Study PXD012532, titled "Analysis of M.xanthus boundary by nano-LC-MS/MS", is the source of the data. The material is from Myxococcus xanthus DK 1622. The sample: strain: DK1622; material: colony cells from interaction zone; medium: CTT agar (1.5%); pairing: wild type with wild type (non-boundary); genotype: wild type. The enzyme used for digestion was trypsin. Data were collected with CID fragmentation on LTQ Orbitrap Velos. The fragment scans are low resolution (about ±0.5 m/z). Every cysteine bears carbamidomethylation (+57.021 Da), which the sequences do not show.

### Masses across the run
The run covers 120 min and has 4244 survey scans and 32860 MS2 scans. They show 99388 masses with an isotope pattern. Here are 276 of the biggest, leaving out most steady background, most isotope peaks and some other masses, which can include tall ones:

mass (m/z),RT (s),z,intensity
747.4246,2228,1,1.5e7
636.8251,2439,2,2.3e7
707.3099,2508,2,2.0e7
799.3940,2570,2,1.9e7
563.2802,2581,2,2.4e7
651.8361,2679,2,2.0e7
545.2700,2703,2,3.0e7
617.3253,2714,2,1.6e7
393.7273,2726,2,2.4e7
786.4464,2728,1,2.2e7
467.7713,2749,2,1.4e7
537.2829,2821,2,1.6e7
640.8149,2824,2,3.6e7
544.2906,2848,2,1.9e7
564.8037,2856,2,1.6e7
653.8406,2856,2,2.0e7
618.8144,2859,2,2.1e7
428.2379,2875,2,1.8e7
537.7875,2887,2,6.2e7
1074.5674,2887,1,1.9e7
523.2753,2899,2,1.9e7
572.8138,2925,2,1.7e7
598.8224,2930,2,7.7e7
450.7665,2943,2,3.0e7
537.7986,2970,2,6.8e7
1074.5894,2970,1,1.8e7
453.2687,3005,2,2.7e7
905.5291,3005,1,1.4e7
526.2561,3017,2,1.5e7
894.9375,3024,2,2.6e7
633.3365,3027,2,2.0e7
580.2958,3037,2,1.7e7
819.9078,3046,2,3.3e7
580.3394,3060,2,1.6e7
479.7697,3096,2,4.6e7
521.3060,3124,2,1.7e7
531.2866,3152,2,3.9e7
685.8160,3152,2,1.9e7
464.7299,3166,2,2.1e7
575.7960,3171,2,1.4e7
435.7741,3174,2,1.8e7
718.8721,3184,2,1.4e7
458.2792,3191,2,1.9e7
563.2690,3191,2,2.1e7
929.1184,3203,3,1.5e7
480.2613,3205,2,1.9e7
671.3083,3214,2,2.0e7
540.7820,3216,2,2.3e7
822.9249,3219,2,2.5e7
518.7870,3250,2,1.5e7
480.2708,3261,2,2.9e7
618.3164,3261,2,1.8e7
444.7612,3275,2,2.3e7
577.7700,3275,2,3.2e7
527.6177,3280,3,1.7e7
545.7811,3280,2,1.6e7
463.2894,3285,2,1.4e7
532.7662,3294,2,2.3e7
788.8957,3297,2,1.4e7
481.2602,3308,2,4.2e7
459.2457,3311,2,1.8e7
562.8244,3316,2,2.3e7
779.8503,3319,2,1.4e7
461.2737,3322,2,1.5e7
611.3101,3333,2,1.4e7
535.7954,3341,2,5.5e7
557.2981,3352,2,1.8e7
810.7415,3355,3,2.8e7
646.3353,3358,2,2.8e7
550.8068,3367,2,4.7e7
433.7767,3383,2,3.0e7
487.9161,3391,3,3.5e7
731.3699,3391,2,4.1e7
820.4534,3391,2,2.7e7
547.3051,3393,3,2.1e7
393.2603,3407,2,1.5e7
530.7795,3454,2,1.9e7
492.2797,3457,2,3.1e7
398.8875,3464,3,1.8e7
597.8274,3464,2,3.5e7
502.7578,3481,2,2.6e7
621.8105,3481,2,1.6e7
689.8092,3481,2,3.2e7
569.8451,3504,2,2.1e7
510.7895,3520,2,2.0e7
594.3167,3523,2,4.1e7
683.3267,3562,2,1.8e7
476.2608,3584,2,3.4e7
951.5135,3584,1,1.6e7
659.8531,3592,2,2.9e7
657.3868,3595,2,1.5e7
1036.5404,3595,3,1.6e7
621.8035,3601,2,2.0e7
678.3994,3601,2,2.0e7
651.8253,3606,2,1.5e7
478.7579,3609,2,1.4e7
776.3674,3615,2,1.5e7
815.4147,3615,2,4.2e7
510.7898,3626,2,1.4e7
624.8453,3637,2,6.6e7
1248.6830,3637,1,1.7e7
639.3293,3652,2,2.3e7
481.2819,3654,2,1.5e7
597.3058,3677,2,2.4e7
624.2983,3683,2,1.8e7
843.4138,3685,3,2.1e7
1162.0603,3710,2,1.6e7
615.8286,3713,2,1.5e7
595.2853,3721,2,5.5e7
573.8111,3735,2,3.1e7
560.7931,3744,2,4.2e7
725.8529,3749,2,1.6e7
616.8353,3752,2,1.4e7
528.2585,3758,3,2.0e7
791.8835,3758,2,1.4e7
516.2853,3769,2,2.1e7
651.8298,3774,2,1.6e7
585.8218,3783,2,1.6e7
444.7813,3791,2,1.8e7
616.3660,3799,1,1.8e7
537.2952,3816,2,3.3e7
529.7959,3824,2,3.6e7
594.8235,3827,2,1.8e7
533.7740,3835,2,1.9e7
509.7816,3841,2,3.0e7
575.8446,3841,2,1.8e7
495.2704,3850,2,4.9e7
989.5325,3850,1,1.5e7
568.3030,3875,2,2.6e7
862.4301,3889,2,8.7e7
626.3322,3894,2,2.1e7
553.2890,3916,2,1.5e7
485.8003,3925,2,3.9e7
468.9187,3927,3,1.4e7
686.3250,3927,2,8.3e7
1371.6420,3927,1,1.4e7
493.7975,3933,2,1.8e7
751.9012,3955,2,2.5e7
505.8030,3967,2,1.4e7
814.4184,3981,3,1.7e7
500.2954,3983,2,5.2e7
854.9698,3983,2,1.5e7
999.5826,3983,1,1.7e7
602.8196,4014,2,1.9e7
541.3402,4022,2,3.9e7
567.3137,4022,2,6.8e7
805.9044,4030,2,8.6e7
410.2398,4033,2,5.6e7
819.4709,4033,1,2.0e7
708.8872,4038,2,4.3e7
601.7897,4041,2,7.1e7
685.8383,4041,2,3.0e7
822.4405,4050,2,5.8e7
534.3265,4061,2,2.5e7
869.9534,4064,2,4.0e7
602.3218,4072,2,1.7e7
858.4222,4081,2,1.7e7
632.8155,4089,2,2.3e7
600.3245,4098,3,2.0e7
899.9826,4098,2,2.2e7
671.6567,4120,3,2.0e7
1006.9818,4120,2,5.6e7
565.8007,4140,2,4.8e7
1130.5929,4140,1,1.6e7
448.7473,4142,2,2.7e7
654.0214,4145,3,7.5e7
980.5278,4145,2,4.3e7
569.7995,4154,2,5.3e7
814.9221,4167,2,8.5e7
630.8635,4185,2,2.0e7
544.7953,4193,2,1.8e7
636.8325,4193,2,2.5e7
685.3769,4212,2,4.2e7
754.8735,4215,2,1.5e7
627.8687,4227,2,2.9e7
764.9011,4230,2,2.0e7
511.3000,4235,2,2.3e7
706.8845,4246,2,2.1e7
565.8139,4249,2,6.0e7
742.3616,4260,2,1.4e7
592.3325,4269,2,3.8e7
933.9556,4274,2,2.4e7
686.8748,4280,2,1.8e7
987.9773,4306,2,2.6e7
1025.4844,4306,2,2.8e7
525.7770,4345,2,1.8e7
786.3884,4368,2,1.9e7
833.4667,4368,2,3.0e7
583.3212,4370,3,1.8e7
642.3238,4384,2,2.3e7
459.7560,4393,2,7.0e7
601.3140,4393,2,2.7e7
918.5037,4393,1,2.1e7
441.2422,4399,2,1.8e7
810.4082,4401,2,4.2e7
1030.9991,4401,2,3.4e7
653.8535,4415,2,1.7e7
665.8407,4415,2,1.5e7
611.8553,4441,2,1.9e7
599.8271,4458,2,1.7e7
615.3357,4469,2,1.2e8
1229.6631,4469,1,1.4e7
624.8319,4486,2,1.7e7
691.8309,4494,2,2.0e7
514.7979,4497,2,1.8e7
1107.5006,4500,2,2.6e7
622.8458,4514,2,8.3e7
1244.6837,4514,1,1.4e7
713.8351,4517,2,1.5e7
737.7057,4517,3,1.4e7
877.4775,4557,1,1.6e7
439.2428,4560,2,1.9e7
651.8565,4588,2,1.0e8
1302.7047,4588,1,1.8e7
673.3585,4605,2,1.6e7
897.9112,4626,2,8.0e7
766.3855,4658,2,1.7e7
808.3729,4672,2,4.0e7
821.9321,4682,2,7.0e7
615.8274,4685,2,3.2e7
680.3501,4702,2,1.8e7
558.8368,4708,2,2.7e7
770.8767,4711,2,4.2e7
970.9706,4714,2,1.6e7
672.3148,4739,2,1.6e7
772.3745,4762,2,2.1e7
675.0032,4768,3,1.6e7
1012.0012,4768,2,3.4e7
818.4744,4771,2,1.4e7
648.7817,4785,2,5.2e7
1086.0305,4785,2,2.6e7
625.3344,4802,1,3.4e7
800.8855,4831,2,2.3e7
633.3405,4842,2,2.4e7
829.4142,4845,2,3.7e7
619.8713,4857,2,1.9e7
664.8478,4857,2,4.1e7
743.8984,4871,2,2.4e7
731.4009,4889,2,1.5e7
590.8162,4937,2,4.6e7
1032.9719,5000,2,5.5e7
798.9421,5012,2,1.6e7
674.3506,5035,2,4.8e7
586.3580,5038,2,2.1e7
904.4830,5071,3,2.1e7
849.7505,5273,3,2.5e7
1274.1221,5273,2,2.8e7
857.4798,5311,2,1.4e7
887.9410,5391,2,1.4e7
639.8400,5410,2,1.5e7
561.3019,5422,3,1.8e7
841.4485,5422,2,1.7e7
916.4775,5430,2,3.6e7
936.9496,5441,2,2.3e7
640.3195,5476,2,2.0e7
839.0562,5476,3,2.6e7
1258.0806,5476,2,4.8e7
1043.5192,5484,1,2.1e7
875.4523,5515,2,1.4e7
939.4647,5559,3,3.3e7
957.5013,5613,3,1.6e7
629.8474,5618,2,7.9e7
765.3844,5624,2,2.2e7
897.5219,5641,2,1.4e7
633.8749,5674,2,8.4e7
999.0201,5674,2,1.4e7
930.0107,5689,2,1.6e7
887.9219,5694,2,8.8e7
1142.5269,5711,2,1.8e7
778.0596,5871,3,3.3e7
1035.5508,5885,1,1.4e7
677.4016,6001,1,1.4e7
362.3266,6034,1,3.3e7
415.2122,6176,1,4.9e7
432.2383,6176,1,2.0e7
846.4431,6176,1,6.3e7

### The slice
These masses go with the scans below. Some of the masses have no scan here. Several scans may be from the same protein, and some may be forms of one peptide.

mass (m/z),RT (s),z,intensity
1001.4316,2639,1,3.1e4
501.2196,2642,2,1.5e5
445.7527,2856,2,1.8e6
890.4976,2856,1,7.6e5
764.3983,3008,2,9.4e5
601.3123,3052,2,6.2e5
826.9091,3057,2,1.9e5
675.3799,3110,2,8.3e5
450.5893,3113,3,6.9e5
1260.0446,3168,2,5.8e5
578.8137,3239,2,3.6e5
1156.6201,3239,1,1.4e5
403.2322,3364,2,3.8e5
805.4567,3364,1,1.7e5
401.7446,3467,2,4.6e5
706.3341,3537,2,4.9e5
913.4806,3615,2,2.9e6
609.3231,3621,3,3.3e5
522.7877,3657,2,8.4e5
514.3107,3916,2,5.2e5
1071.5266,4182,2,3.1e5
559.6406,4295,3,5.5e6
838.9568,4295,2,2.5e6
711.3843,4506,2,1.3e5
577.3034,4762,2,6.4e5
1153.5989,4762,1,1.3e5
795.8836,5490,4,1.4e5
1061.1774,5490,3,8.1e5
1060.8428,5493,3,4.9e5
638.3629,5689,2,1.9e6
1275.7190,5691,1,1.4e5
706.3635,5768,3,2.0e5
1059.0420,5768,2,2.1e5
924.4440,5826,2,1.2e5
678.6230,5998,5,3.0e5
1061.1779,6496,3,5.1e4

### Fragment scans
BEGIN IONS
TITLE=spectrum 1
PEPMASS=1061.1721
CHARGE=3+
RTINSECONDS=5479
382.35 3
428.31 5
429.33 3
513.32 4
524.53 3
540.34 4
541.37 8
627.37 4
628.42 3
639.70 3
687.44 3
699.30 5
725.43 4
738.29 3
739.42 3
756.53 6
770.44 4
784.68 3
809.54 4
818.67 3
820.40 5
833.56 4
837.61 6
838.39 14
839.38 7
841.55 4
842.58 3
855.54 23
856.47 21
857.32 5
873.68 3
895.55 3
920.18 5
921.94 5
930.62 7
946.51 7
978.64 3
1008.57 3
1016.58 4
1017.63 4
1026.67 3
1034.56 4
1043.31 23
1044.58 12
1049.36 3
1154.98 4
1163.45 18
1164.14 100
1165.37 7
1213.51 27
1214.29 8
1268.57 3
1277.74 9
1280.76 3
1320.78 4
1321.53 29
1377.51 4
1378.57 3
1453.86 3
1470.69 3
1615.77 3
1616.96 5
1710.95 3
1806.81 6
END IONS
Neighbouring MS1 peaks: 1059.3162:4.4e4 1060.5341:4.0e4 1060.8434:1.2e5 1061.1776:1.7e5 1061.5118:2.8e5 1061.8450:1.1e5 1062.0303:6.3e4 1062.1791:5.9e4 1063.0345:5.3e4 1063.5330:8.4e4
Matched peaks: y(4) 540.34, y(15)++ 921.94, y(19)++ 1164.14, y(20)++ 1213.51, y(21)++ 1277.74, b(4) 428.31, b(5) 541.37, b(7) 756.53, b(8) 855.54, b(13) 1470.69, b(14)++ 784.68, b(7)-NH3 739.42, b(8)-NH3 838.39, b(23)++ or y(22)++ 1321.53, b(8)-NH3 iso1 839.38
Best hit: ANELLSQVPNSWMPQQFENEAN(+0.98)IEVHR
Est. probability: 50%
Close rivals: ANELLSQVPNSWMPQQFEN(+0.98)EANIEVHR 10%; ANELLSQVPNSWMPQQ(+0.98)FENEANIEVHR 10%; ANELLSQVPNSWMPQ(+0.98)QFENEANIEVHR 10%; another sequence or form 20%
From: Cysteine synthase (cysK, Q1DC00)

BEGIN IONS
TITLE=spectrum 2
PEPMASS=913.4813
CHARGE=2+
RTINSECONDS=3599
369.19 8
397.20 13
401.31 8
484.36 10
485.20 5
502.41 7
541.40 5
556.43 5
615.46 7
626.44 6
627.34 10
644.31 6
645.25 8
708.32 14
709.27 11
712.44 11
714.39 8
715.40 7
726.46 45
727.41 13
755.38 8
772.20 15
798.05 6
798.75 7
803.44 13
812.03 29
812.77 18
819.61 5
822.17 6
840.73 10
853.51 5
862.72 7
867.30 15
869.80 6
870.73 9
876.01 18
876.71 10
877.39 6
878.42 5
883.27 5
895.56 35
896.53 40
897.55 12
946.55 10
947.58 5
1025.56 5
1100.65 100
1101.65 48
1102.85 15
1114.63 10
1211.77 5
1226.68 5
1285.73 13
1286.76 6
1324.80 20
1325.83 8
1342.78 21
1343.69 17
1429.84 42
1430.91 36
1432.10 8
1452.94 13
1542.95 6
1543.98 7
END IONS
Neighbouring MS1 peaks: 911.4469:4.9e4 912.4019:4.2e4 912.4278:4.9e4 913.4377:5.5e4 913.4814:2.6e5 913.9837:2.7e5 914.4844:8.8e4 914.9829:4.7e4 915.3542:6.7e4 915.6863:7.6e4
Matched peaks: y(7) 615.46, y(8) 712.44, y(10) 946.55, y(12) 1100.65, y(14) 1285.73, y(15) 1342.78, y(16) 1429.84, y(17) 1542.95, y(17)++ 772.20, b(4) 397.20, b(5) 484.36, b(6) 541.40, b(8) 726.46, b(12) 1114.63, b(14) 1324.80, b(15) 1452.94, b(17)++ 812.03, b(18)++ 840.73, b(19)++ 876.01, b(8)-H2O 708.32, b(8) iso1 727.41, y(10) iso1 947.58, y(12) iso1 1101.65, y(14) iso1 1286.76, b(14) iso1 1325.83, y(15) iso1 1343.69, y(16) iso1 1430.91, y(17) iso1 1543.98
Best hit: SPVISGGQPGPHPIQGIGAG
Est. probability: 99%
From: Cysteine synthase (cysK, Q1DC00)

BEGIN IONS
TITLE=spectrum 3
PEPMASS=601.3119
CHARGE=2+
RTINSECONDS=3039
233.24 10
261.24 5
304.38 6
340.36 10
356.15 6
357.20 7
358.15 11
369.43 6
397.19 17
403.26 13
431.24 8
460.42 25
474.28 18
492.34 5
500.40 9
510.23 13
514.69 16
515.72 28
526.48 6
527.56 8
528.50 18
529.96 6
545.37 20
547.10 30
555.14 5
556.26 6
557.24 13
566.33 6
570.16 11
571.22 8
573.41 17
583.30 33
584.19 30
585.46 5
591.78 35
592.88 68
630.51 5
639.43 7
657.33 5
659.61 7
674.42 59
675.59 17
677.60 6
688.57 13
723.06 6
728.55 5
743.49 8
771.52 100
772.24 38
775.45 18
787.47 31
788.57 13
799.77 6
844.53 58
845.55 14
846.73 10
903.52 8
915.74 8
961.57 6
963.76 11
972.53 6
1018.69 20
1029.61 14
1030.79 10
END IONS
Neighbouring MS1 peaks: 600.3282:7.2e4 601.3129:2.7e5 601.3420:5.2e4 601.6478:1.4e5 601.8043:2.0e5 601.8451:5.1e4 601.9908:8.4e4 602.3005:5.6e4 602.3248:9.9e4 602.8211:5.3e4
Matched peaks: y(3) 403.26, y(4) 474.28, y(5) 545.37, y(6) 674.42, y(7) 787.47, y(8) 844.53, y(10) 972.53, y(11) 1029.61, b(5) 358.15, b(9) 728.55, b(5)-H2O 340.36, b(6)-H2O 397.19, b(7)-H2O 510.23, b(8)-H2O 639.43, y(6) iso1 675.59, y(7) iso1 788.57, y(8) iso1 845.55, y(11) iso1 1030.79
Best hit: TAGGAGIEAAVER
Est. probability: 99%
From: MotA/TolQ/ExbB proton channel family protein (MXAN_4669, Q1D3D8)

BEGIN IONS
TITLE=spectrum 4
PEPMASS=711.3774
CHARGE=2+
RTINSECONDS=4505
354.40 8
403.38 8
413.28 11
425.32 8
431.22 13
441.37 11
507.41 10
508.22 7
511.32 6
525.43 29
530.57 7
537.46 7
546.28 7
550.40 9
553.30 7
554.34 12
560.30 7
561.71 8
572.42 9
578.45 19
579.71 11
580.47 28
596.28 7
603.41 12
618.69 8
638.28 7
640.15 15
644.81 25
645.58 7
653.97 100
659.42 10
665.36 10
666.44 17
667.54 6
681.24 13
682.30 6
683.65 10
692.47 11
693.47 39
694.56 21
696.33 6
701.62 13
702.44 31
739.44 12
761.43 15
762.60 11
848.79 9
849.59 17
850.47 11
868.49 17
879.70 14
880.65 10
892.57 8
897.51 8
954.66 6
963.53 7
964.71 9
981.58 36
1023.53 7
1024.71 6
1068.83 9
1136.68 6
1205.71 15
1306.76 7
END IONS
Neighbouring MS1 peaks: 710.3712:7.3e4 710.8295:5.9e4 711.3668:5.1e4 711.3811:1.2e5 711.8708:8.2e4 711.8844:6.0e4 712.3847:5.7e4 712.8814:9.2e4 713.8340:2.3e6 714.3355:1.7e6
Matched peaks: y(3) 354.40, y(5) 525.43, y(6) 638.28, y(7) 739.44, y(8) 868.49, y(9) 981.58, b(4) 441.37, b(5) 554.34, b(8) 897.51, b(9) 954.66, y(9)-H2O 963.53, b(5)-NH3 537.46, b(6)-H2O 665.36, b(6)-NH3 666.44, a(4) 413.28, parent-H2O++ 702.44, b(6)-NH3 iso1 667.54
Best hit: VNNILETIGNTPH
Est. probability: 99%
From: Cysteine synthase (cysK, Q1DC00)

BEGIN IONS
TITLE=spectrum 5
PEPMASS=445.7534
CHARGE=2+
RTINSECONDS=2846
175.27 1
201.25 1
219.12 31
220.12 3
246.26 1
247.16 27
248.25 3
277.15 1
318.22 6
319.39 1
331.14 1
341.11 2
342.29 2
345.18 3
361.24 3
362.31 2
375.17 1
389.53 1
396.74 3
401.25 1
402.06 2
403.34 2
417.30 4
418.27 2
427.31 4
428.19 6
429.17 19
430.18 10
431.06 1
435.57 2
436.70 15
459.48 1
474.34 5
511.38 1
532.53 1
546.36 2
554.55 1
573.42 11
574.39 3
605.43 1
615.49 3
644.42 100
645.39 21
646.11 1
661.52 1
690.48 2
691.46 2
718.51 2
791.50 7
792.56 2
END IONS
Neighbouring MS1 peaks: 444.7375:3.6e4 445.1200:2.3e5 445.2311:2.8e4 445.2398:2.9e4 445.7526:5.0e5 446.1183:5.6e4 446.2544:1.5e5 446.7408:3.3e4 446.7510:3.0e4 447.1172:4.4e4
Matched peaks: y(2) 248.25, y(3) 345.18, y(4) 474.34, y(5) 573.42, y(6) 644.42, y(7) 791.50, b(2) 247.16, b(3) 318.22, b(4) 417.30, a(2) 219.12, a(6) 615.49, parent-H2O++ 436.70, y(5) iso1 574.39, y(6) iso1 645.39, y(7) iso1 792.56
Best hit: VFAVEPTK
Est. probability: 99%
From: Cysteine synthase (cysK, Q1DC00)

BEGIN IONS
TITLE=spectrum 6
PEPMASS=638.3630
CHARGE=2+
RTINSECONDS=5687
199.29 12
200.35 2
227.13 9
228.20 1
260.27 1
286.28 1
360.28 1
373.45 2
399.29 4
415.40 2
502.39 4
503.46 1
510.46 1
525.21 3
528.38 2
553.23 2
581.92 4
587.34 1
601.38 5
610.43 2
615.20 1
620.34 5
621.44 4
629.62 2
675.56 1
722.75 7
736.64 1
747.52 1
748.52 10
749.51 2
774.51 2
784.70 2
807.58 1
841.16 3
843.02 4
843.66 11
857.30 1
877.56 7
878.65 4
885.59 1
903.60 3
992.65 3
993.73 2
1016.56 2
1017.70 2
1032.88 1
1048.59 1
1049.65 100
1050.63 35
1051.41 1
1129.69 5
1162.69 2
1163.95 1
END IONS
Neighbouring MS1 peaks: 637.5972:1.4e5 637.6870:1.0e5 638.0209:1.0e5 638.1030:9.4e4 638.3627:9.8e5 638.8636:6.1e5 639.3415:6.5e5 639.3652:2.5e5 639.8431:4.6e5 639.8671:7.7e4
Matched peaks: y(2) 260.27, y(3) 373.45, y(4) 502.39, y(5) 601.38, y(6) 748.52, y(7) 877.56, y(8) 992.65, y(9) 1049.65, y(10) 1162.69, y(10)++ 581.92, b(2) 227.13, b(4) 399.29, b(5) 528.38, b(7) 774.51, b(8) 903.60, b(9) 1016.56, b(10) 1129.69, a(2) 199.29, y(4) iso1 503.46, y(6) iso1 749.51, y(7) iso1 878.65, y(8) iso1 993.73, b(9) iso1 1017.70, y(9) iso1 1050.63
Best hit: LIGDEFVELLK
Est. probability: 99%
From: MotA/TolQ/ExbB proton channel family protein (MXAN_4669, Q1D3D8)

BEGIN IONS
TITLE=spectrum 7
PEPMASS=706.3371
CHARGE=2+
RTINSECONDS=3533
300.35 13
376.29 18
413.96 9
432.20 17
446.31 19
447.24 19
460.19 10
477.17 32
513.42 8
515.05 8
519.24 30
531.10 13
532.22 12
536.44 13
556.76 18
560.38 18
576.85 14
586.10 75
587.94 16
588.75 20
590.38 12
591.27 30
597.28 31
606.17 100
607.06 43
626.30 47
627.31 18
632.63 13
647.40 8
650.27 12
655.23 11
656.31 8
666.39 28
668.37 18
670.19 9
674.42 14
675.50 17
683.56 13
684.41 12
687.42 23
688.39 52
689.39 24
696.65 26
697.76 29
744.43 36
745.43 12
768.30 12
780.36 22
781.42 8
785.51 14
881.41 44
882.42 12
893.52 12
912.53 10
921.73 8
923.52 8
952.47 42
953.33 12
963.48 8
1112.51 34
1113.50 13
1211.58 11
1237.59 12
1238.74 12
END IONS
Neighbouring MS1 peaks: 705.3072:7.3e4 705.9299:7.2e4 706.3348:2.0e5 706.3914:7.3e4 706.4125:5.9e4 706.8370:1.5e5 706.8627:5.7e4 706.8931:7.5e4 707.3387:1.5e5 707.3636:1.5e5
Matched peaks: y(4) 432.20, y(5) 519.24, y(6) 666.39, y(7) 780.36, y(8) 881.41, y(9) 952.47, y(9)++ 477.17, y(10) 1112.51, y(10)++ 556.76, y(11) 1211.58, y(11)++ 606.17, b(4) 460.19, b(8) 893.52, b(12) 1237.59, b(9)-NH3 963.48, y(7) iso1 781.42, y(8) iso1 882.42, y(9) iso1 953.33, y(10) iso1 1113.50, b(12) iso1 1238.74
Best hit: SIVCATNFSDAAR
Est. probability: 99%
From: Universal stress family protein (MXAN_7164, Q1CWE6)

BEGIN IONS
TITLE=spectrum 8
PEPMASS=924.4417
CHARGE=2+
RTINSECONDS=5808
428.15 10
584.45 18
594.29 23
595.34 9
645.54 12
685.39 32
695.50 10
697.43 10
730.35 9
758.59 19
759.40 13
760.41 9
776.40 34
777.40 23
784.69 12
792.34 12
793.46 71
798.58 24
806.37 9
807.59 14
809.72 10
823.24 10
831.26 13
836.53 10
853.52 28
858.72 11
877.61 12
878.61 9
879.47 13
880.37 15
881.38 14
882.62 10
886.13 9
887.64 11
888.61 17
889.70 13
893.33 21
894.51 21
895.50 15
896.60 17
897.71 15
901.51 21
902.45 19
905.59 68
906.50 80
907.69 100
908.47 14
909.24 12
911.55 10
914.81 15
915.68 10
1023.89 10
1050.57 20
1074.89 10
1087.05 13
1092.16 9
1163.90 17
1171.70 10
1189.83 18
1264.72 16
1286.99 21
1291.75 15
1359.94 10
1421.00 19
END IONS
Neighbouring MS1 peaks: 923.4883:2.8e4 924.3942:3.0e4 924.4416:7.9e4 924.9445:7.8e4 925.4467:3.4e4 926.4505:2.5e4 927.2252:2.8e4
Matched peaks: y(5) 428.15, y(7) 584.45, y(8) 685.39, y(9) 798.58, y(10) 911.55, y(11) 1074.89, y(12) 1189.83, y(14) 1359.94, y(16)++ 793.46, b(9) 1050.57, b(10) 1163.90, b(11) 1264.72, b(13) 1421.00, y(12)-H2O 1171.70
Best hit: DFPEGLDYLITGVGTGGH
Est. probability: 99%
From: Cysteine synthase (cysK, Q1DC00)

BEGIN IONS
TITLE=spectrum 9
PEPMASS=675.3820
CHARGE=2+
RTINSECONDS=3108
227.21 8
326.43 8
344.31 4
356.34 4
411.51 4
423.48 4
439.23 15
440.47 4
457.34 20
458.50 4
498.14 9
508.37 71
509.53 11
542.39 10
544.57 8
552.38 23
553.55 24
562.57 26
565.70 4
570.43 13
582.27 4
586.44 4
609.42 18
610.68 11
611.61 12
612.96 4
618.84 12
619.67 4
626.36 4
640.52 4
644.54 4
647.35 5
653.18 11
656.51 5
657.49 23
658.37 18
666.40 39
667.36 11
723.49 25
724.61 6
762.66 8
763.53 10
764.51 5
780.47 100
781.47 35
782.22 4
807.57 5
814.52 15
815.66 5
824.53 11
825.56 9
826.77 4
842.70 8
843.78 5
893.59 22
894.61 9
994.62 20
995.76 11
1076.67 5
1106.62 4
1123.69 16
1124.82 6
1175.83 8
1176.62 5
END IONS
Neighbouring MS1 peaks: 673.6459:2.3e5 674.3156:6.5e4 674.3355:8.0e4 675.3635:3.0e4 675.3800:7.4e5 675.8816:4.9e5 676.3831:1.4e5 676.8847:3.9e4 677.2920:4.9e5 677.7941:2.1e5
Matched peaks: y(4) 508.37, y(5) 609.42, y(6) 723.49, y(7) 780.47, y(8) 893.59, y(9) 994.62, y(9)++ 498.14, y(10) 1123.69, y(10)++ 562.57, y(11)++ 618.84, b(2) 227.21, b(3) 356.34, b(4) 457.34, b(5) 570.43, b(10) 1076.67, b(11) 1175.83, y(7)-NH3 763.53, y(10)-NH3 1106.62, y(10)-H2O++ 553.55, b(4)-H2O 439.23, b(5)-H2O 552.38, b(8)-H2O 824.53, a(5) 542.39, a(8) 814.52, parent-H2O++ 666.40, b(4) iso1 458.50, y(4) iso1 509.53, y(6) iso1 724.61, y(7)-NH3 iso1 764.51, y(7) iso1 781.47, y(8) iso1 894.61, y(9) iso1 995.76, y(10) iso1 1124.82
Best hit: ILETIGNTPHVR
Est. probability: 99%
From: Cysteine synthase (cysK, Q1DC00)

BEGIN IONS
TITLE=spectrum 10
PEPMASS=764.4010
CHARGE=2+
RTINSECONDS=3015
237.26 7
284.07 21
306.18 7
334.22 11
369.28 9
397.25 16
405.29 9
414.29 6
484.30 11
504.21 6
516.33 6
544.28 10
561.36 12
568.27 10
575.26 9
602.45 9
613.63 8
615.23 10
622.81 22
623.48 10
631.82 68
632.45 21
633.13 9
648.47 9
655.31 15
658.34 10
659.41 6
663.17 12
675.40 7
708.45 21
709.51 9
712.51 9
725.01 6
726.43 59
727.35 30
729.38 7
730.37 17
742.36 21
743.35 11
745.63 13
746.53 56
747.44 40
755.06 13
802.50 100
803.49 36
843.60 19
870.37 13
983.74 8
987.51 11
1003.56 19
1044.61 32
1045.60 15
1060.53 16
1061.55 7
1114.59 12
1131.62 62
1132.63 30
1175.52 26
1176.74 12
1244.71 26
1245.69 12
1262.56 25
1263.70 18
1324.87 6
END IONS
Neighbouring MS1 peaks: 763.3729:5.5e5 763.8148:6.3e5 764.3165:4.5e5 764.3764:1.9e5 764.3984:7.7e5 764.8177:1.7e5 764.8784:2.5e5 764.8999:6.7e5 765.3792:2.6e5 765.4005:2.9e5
Relative to scan 2, this peptide measures about 298.16 Da lighter. Recurring here: that scan's b(5), b(8), b(12) and b(14). Shifted by that mass: that scan's y(8) to 414.29 (y(4) here), y(10) to 648.47 (y(6) here), y(12) to 802.50 (y(8) here), y(14) to 987.51 (y(10) here), y(15) to 1044.61 (y(11) here).
Matched peaks: y(4) 414.29, y(6) 648.47, y(8) 802.50, y(10) 987.51, y(11) 1044.61, y(12) 1131.62, y(13) 1244.71, y(13)++ 622.81, b(3) 284.07, b(5) 484.30, b(8) 726.43, b(12) 1114.59, b(14) 1324.87, b(8)-H2O 708.45, a(4) 369.28, b(4) or y(4)-NH3 397.25, b(8)-H2O iso1 709.51, b(8) iso1 727.35, y(8) iso1 803.49, y(11) iso1 1045.60, y(12) iso1 1132.63, y(13) iso1 1245.69
Best hit: SPVISGGQPGPHPIQG
Est. probability: 99%
From: Cysteine synthase (cysK, Q1DC00)

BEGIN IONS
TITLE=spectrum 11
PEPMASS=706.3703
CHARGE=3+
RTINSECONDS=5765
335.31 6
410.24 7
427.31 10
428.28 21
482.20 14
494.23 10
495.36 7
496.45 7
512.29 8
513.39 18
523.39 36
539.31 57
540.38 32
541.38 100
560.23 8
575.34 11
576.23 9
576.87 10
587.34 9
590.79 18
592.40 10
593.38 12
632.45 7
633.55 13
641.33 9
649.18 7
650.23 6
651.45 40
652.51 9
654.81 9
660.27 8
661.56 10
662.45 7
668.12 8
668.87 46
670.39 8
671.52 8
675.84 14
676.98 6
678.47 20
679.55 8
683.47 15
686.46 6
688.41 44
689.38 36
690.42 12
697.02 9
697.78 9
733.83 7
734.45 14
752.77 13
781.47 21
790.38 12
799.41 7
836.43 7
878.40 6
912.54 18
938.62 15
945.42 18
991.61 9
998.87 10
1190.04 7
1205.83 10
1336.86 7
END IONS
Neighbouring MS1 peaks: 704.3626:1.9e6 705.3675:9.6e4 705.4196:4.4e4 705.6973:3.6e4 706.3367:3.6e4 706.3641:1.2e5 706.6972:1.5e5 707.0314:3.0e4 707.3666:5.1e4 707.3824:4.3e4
Matched peaks: y(2) 335.31, y(3) 482.20, y(4) 539.31, y(6) 781.47, y(7) 912.54, y(9)++ 541.38, y(11)++ 654.81, y(12)++ 683.47, y(13)++ 733.83, y(17)++ 945.42, b(6) 651.45, b(9) 938.62, b(12) 1205.83, b(13) 1336.86, b(13)++ 668.87, b(6)-H2O 633.55, y(14)++ or b(15)++ 790.38, b(6) iso1 652.51
Best hit: VEPVLLTGEPAVMLEGFCR
Est. probability: 90%
From: Universal stress family protein (MXAN_7164, Q1CWE6)

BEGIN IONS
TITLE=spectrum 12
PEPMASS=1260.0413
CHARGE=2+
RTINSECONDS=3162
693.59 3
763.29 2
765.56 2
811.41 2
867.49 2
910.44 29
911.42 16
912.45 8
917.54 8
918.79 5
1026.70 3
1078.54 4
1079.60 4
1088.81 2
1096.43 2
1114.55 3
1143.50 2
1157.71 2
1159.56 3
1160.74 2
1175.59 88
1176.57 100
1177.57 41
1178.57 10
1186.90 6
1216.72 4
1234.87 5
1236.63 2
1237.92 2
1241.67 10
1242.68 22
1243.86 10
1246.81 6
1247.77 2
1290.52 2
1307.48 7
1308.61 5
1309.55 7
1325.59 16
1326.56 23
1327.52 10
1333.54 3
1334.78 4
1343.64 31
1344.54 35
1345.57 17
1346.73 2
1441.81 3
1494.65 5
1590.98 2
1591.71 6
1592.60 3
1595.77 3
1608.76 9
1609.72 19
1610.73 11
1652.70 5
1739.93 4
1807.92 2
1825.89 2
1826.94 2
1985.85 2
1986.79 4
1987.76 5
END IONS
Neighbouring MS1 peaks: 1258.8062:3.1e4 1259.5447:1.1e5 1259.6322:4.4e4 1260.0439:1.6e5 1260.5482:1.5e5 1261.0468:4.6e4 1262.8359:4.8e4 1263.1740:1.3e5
Matched peaks: -
Best hit: unknown

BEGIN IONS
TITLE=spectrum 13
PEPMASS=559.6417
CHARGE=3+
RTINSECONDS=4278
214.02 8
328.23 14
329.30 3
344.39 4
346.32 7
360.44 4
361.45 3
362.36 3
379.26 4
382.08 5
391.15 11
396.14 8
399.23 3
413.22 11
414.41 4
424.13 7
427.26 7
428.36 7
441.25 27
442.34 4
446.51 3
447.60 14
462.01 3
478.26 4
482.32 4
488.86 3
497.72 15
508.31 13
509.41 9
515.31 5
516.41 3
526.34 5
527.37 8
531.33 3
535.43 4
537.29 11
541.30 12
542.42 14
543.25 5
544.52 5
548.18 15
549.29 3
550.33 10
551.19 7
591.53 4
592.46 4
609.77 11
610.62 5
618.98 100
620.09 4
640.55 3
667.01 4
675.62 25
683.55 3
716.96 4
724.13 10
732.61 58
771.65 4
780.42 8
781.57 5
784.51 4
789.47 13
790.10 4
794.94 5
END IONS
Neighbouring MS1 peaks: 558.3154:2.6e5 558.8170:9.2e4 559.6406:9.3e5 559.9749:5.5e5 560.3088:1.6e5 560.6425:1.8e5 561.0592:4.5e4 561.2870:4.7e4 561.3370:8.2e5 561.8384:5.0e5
Relative to scan 9, the neutral mass is about 327.15 Da heavier. Shared peaks include scan 9's y(4), y(7), y(9)++ and y(11)++. Moved by the same mass: scan 9's b(4) to 784.51 (b(7) here).
Matched peaks: y(4) 508.31, y(7) 780.42, y(7)++ 391.15, y(8)++ 447.60, y(9)++ 497.72, y(11)++ 618.98, y(12)++ 675.62, y(13)++ 732.61, y(14)++ 789.47, b(2) 214.02, b(3) 328.23, b(4) 441.25, b(7) 784.51, b(5)-NH3 537.29, a(4) or y(11)+++ 413.22, b(4) iso1 442.34, y(7) iso1 781.57
Best hit: VNNILETIGNTPHVR
Est. probability: 99%
From: Cysteine synthase (cysK, Q1DC00)

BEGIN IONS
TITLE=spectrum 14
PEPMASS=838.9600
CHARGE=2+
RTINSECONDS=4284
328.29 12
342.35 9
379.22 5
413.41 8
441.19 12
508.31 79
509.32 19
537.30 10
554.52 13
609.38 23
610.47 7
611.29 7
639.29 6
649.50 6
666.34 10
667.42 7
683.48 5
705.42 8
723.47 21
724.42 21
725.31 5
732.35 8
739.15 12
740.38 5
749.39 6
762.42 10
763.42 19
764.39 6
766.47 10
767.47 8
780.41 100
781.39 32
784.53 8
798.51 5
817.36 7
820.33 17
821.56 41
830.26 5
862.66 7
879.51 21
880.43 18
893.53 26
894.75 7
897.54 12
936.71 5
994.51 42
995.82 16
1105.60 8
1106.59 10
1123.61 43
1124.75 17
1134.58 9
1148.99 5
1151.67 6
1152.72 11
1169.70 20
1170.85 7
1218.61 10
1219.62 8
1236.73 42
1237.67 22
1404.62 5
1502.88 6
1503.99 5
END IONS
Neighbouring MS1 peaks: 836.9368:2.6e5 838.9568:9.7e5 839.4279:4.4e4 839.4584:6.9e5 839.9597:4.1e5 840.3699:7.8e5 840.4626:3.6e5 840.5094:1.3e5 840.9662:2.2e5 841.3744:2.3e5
Same neutral mass as scan 13, at another charge and at about the same time. Shared peaks include scan 13's b(3), b(4), b(7), y(4), y(7) and y(13)++.
Matched peaks: y(4) 508.31, y(5) 609.38, y(6) 723.47, y(7) 780.41, y(8) 893.53, y(9) 994.51, y(10) 1123.61, y(11) 1236.73, y(13)++ 732.35, b(3) 328.29, b(4) 441.19, b(5) 554.52, b(6) 683.48, b(7) 784.53, b(8) 897.54, b(11) 1169.70, b(14) 1502.88, y(6)-H2O 705.42, y(7)-H2O 762.42, y(7)-NH3 763.42, y(10)-H2O 1105.60, y(10)-NH3 1106.59, y(11)-H2O 1218.61, b(5)-NH3 537.30, b(6)-NH3 666.34, b(7)-H2O 766.47, b(8)-H2O 879.51, b(11)-H2O 1151.67, b(11)-NH3 1152.72, a(4) 413.41, y(4) iso1 509.32, y(5) iso1 610.47, y(7)-NH3 iso1 764.39, y(7) iso1 781.39, y(10) iso1 1124.75, b(11) iso1 1170.85, y(11)-H2O iso1 1219.62, y(11) iso1 1237.67, b(14) iso1 1503.99
Best hit: VNNILETIGNTPHVR
Est. probability: 99%
From: Cysteine synthase (cysK, Q1DC00)

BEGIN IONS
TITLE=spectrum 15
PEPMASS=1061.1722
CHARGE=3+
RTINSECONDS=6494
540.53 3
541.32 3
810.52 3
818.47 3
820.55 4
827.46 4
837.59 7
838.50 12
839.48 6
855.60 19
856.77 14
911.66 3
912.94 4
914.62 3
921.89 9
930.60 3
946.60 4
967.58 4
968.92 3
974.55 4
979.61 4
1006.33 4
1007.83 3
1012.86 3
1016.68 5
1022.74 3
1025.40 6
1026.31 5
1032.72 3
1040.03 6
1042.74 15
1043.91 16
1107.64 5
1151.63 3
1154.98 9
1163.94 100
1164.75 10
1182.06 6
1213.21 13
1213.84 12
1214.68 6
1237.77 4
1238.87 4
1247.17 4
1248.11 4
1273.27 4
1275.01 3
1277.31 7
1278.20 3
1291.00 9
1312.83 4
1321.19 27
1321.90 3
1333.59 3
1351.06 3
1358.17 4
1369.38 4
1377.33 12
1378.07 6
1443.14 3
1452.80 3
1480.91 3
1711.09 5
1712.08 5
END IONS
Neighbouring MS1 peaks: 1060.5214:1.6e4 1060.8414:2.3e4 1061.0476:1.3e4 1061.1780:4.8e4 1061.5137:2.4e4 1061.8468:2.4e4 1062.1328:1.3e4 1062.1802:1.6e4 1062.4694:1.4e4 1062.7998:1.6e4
Matched peaks: y(4) 540.53, y(15)++ 921.89, y(19)++ 1163.94, y(20)++ 1213.84, y(22)++ 1321.19, b(5) 541.32, b(8) 855.60, b(8)-H2O 837.59, b(8)-NH3 838.50, b(13)-H2O 1452.80, b(24)-H2O++ 1377.33
Best hit: ANELLSQVPNSWMPQQFENEAN(+0.98)IEVHR
Est. probability: 25%
Close rivals: ANELLSQVPNSWMPQ(+0.98)QFENEANIEVHR 20%; ANELLSQVPNSWMPQQ(+0.98)FENEANIEVHR 20%; ANELLSQVPNSWMPQQFEN(+0.98)EANIEVHR 15%; another sequence or form 20%
From: Cysteine synthase (cysK, Q1DC00)

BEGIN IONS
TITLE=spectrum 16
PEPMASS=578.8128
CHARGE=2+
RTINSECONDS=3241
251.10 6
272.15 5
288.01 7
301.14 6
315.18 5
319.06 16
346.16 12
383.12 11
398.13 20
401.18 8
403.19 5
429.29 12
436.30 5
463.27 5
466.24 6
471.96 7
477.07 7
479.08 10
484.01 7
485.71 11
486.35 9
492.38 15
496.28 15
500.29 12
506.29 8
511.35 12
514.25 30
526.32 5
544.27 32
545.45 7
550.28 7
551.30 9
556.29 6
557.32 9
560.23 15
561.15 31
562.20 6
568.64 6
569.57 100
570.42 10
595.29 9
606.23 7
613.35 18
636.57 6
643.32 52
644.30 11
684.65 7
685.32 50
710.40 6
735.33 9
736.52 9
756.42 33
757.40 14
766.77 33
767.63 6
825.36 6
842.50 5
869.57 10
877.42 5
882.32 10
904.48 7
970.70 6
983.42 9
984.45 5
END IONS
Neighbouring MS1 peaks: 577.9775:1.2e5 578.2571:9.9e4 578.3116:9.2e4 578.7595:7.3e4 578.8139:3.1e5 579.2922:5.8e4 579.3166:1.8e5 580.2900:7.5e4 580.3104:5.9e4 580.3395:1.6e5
Matched peaks: y(3) 315.18, y(4) 429.29, y(5) 544.27, y(6) 643.32, y(7) 756.42, y(8) 869.57, y(9)++ 485.71, y(10)++ 550.28, b(3) 288.01, b(4) 401.18, b(5) 514.25, b(6) 613.35, b(8) 842.50, y(5)-H2O 526.32, b(4)-H2O 383.12, b(5)-H2O 496.28, b(6)-H2O 595.29, b(7)-H2O 710.40, b(8)-NH3 825.36, parent-H2O++ 569.57, y(5) iso1 545.45, y(6) iso1 644.30, y(7) iso1 757.40
Best hit: GETLLVDNPAK
Est. probability: 99%
From: Elongation factor 4 (lepA, Q1D6M1)

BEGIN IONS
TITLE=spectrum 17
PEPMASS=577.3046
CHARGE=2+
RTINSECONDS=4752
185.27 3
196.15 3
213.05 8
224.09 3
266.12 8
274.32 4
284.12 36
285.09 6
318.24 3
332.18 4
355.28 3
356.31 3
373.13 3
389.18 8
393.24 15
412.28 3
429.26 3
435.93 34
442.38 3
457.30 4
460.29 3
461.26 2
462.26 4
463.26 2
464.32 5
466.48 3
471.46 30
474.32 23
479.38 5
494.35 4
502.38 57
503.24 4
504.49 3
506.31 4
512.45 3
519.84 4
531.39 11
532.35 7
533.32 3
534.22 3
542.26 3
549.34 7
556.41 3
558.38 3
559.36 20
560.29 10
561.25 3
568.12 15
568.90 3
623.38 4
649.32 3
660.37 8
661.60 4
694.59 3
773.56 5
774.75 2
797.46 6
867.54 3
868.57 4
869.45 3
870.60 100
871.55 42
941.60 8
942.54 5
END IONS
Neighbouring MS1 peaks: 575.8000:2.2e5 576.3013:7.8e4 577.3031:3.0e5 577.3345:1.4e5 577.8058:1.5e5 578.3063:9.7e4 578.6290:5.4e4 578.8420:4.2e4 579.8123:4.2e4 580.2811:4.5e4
Matched peaks: y(2) 274.32, y(3) 460.29, y(4) 531.39, y(5) 660.37, y(6) 773.56, y(7) 870.60, y(7)++ 435.93, y(8) 941.60, y(8)++ 471.46, b(3) 284.12, b(5) 494.35, b(6) 623.38, y(3)-H2O 442.38, b(3)-H2O 266.12, parent-H2O++ 568.12, y(6) iso1 774.75, y(7) iso1 871.55, y(8) iso1 942.54
Best hit: DPAPLEAWVR
Est. probability: 99%
From: Universal stress family protein (MXAN_7164, Q1CWE6)

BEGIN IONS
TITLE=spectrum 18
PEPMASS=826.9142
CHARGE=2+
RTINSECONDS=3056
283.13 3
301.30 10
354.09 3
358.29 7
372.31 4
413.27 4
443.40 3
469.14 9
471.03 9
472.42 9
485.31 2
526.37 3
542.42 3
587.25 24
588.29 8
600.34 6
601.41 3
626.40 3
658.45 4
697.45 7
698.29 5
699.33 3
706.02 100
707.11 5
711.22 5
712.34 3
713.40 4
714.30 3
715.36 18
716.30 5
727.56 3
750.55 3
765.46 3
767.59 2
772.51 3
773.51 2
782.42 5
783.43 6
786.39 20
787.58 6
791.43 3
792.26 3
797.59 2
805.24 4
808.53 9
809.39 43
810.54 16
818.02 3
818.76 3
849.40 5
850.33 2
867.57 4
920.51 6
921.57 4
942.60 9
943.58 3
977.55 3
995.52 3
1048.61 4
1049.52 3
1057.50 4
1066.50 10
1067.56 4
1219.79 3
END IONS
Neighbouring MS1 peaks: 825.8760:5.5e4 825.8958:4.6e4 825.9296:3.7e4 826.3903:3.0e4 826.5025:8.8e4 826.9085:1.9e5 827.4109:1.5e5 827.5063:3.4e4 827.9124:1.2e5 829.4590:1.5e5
Matched peaks: y(5) 587.25, y(6) 658.45, y(7) 715.36, y(8) 786.39, y(10) 942.60, y(11) 1057.50, y(14)++ 706.02, b(6) 711.22, b(10) 995.52, b(11) 1066.50, b(8)-H2O 849.40, b(9)-H2O 920.51, b(10)-H2O 977.55, y(5) iso1 588.29, b(6) iso1 712.34, y(7) iso1 716.30, y(8) iso1 787.58, b(9)-H2O iso1 921.57, y(10) iso1 943.58, b(11) iso1 1067.56
Best hit: ELPQQDGVAGAPDEVK
Est. probability: 99%
From: DNA polymerase I (polA, Q1D7R1)

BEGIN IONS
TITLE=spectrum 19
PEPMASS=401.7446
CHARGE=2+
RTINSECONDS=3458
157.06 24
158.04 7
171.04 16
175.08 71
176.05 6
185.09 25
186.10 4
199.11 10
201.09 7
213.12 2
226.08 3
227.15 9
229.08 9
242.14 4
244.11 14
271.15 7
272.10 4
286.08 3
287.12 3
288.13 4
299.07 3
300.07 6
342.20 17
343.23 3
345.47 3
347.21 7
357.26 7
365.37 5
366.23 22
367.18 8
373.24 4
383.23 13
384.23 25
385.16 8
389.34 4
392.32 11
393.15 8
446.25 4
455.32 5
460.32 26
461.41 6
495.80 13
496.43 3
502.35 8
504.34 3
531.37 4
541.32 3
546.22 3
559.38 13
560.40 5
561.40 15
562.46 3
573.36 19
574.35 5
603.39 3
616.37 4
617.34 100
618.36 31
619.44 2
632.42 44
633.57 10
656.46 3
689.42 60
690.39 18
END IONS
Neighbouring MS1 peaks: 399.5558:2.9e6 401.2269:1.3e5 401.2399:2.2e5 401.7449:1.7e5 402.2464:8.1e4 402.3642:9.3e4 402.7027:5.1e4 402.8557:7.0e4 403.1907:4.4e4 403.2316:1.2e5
Matched peaks: y(2) 244.11, y(3) 357.26, y(4) 504.34, y(5) 561.40, y(6) 632.42, y(7) 689.42, b(2) 171.04, b(3) 242.14, b(5) 446.25, b(6) 559.38, b(7) 656.46, y(2)-NH3 227.15, b(6)-H2O 541.32, a(6) 531.37, b(6) iso1 560.40, y(5) iso1 562.46, y(6) iso1 633.57, y(7) iso1 690.39
Best hit: IGAGFIPK
Est. probability: 99%
From: Cysteine synthase (cysK, Q1DC00)

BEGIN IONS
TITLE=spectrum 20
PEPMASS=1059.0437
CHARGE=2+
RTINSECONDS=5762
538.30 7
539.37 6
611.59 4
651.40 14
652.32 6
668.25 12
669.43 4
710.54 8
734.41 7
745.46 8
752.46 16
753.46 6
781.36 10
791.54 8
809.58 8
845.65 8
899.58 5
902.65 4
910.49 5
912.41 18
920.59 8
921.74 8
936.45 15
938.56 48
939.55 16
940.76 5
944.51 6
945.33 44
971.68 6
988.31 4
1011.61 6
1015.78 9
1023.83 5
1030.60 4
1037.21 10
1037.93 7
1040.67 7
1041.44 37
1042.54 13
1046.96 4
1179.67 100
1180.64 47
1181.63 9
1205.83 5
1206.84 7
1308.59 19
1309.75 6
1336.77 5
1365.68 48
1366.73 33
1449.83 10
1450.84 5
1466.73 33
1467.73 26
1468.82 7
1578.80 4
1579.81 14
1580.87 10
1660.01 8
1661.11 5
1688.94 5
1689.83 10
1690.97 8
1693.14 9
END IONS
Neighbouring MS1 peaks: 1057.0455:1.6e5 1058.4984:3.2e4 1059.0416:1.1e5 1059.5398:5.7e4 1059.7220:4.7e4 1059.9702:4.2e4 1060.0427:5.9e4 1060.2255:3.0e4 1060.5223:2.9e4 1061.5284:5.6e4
Same neutral mass as scan 11, at another charge and at about the same time. Recurring here: scan 11's b(6), b(9), b(12), b(13), y(6), y(7) and y(17)++.
Matched peaks: y(5) 668.25, y(6) 781.36, y(7) 912.41, y(8) 1011.61, y(10) 1179.67, y(11) 1308.59, y(12) 1365.68, y(13) 1466.73, y(14) 1579.81, y(17)++ 945.33, b(5) 538.30, b(6) 651.40, b(7) 752.46, b(8) 809.58, b(9) 938.56, b(12) 1205.83, b(13) 1336.77, b(14) 1449.83, b(15) 1578.80, b(8)-H2O 791.54, b(9)-H2O 920.59, a(9) 910.49, b(6) iso1 652.32, y(5) iso1 669.43, b(7) iso1 753.46, b(9) iso1 939.55, y(10) iso1 1180.64, y(11) iso1 1309.75, y(12) iso1 1366.73, b(14) iso1 1450.84, y(13) iso1 1467.73, y(14) iso1 1580.87
Best hit: VEPVLLTGEPAVMLEGFCR
Est. probability: 99%
From: Universal stress family protein (MXAN_7164, Q1CWE6)

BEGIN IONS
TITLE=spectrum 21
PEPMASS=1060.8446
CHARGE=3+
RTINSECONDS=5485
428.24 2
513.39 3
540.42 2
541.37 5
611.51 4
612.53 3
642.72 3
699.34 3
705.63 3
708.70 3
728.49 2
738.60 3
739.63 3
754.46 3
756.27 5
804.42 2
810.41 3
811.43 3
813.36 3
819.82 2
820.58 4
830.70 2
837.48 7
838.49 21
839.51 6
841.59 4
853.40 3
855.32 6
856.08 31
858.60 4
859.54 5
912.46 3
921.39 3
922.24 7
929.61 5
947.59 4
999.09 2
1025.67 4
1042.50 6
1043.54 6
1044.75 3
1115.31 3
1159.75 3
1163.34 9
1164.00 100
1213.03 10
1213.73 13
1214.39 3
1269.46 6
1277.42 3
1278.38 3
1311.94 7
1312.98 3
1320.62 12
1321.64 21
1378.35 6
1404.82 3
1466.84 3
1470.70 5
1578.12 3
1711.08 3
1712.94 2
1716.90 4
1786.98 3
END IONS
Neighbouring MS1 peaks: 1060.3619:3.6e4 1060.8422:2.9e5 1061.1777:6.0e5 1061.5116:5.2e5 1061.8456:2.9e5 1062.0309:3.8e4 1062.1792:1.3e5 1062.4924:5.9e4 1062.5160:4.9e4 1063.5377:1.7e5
Matched peaks: y(4) 540.42, y(7) 838.49, y(14)++ 856.08, y(15)++ 921.39, y(19)++ 1164.00, y(20)++ 1213.03, y(22)++ 1320.62, b(4) 428.24, b(7) 756.27, b(8) 855.32, b(13) 1470.70, b(8)-H2O 837.48
Best hit: ANELLSQVPNSWMPQQFENEANIEVHR
Est. probability: 90%
From: Cysteine synthase (cysK, Q1DC00)

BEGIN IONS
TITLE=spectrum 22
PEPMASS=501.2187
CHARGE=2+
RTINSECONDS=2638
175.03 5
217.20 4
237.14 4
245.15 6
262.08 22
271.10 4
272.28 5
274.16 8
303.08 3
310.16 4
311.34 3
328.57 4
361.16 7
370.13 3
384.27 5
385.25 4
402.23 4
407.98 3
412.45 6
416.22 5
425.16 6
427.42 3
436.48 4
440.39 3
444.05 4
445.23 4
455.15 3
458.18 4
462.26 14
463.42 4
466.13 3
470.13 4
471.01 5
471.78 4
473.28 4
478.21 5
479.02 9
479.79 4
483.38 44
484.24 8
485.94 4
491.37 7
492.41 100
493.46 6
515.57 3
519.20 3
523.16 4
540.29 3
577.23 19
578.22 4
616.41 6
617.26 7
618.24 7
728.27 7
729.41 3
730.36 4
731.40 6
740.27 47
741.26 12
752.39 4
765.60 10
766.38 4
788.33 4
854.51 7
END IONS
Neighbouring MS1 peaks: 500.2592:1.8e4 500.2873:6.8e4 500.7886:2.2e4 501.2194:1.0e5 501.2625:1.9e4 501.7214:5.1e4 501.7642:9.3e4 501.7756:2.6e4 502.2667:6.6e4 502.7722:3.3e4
Matched peaks: y(1) 175.03, y(3) 361.16, y(4) 462.26, y(5) 577.23, y(6) 740.27, b(2) 262.08, b(3) 425.16, b(4) 540.29, b(2)-NH3 245.15, b(4)-NH3 523.16, parent-H2O++ 492.41, y(4) iso1 463.42, y(5) iso1 578.22, y(6) iso1 741.26
Best hit: FNYDTGER
Est. probability: 99%
From: Cysteine synthase (cysK, Q1DC00)

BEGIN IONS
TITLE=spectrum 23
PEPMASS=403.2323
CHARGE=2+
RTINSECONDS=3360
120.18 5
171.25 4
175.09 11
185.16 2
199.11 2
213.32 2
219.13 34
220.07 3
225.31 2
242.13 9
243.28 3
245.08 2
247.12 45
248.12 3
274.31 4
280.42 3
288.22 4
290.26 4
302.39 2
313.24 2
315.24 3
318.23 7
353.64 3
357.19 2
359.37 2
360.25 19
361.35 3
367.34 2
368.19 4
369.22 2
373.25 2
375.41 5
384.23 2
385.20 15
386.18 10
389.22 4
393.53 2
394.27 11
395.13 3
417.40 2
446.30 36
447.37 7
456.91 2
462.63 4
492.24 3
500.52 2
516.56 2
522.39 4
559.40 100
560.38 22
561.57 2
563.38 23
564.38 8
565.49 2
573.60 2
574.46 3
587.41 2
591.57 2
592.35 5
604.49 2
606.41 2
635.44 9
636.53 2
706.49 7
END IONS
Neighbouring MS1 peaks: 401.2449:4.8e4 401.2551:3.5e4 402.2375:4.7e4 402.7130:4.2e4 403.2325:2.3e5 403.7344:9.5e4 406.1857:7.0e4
Matched peaks: y(1) 175.09, y(2) 290.26, y(3) 389.22, y(4) 446.30, y(5) 559.40, y(6) 706.49, b(2) 247.12, b(3) 360.25, a(2) 219.13, parent-H2O++ 394.27, imm F 120.18, b(3) iso1 361.35, y(4) iso1 447.37, y(5) iso1 560.38
Best hit: VFLGVDR
Est. probability: 85%
Close rivals: another sequence or form 15%
From: Universal stress family protein (MXAN_7164, Q1CWE6)

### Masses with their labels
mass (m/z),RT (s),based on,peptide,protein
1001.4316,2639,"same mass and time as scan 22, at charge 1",FNYDTGER,cysK
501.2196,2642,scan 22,FNYDTGER,cysK
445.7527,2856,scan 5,VFAVEPTK,cysK
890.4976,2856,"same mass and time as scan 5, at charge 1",VFAVEPTK,cysK
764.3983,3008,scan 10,SPVISGGQPGPHPIQG,cysK
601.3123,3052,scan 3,TAGGAGIEAAVER,MotA/TolQ/ExbB proton channel family protein (Q1D3D8)
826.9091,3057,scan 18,ELPQQDGVAGAPDEVK,polA
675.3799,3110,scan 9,ILETIGNTPHVR,cysK
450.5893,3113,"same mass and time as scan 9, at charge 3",ILETIGNTPHVR,cysK
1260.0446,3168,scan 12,unknown,-
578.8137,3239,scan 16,GETLLVDNPAK,lepA
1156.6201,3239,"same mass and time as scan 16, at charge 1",GETLLVDNPAK,lepA
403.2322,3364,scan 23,VFLGVDR,Universal stress family protein (Q1CWE6)
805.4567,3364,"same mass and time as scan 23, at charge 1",VFLGVDR,Universal stress family protein (Q1CWE6)
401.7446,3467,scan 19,IGAGFIPK,cysK
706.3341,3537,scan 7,SIVCATNFSDAAR,Universal stress family protein (Q1CWE6)
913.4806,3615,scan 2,SPVISGGQPGPHPIQGIGAG,cysK
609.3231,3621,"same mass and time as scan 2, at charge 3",SPVISGGQPGPHPIQGIGAG,cysK
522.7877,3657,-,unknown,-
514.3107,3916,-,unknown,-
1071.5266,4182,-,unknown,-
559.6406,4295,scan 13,VNNILETIGNTPHVR,cysK
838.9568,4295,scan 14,VNNILETIGNTPHVR,cysK
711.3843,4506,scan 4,VNNILETIGNTPH,cysK
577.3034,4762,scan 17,DPAPLEAWVR,Universal stress family protein (Q1CWE6)
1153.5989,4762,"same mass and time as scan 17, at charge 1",DPAPLEAWVR,Universal stress family protein (Q1CWE6)
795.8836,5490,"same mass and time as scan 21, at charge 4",ANELLSQVPNSWMPQQFENEANIEVHR,cysK
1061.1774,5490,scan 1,ANELLSQVPNSWMPQQFENEAN(+0.98)IEVHR (site uncertain),cysK
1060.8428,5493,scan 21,ANELLSQVPNSWMPQQFENEANIEVHR,cysK
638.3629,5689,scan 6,LIGDEFVELLK,MotA/TolQ/ExbB proton channel family protein (Q1D3D8)
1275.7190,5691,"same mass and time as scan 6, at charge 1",LIGDEFVELLK,MotA/TolQ/ExbB proton channel family protein (Q1D3D8)
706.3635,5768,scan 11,VEPVLLTGEPAVMLEGFCR,Universal stress family protein (Q1CWE6)
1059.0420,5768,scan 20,VEPVLLTGEPAVMLEGFCR,Universal stress family protein (Q1CWE6)
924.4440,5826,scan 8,DFPEGLDYLITGVGTGGH,cysK
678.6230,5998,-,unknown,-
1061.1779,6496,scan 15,ANELLSQVPNSWMPQQFENEAN(+0.98)IEVHR (site uncertain),cysK

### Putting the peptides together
- Scans 1, 2, 4, 5, 8, 9, 10, 13, 14, 15, 19, 21 and 22: 10 peptides of Cysteine synthase (cysK, Q1DC00). These scans cover residues 3-17, 127-153, 163-180, 197-228 and 288-295 of its 306 residues.
- Scans 3 and 6: 2 peptides of MotA/TolQ/ExbB proton channel family protein (MXAN_4669, Q1D3D8). These scans cover residues 91-103 and 201-211 of its 240 residues.
- Scans 7, 11, 17, 20 and 23: 4 peptides of Universal stress family protein (MXAN_7164, Q1CWE6). These scans cover residues 15-27, 84-102, 143-152 and 159-165 of its 443 residues.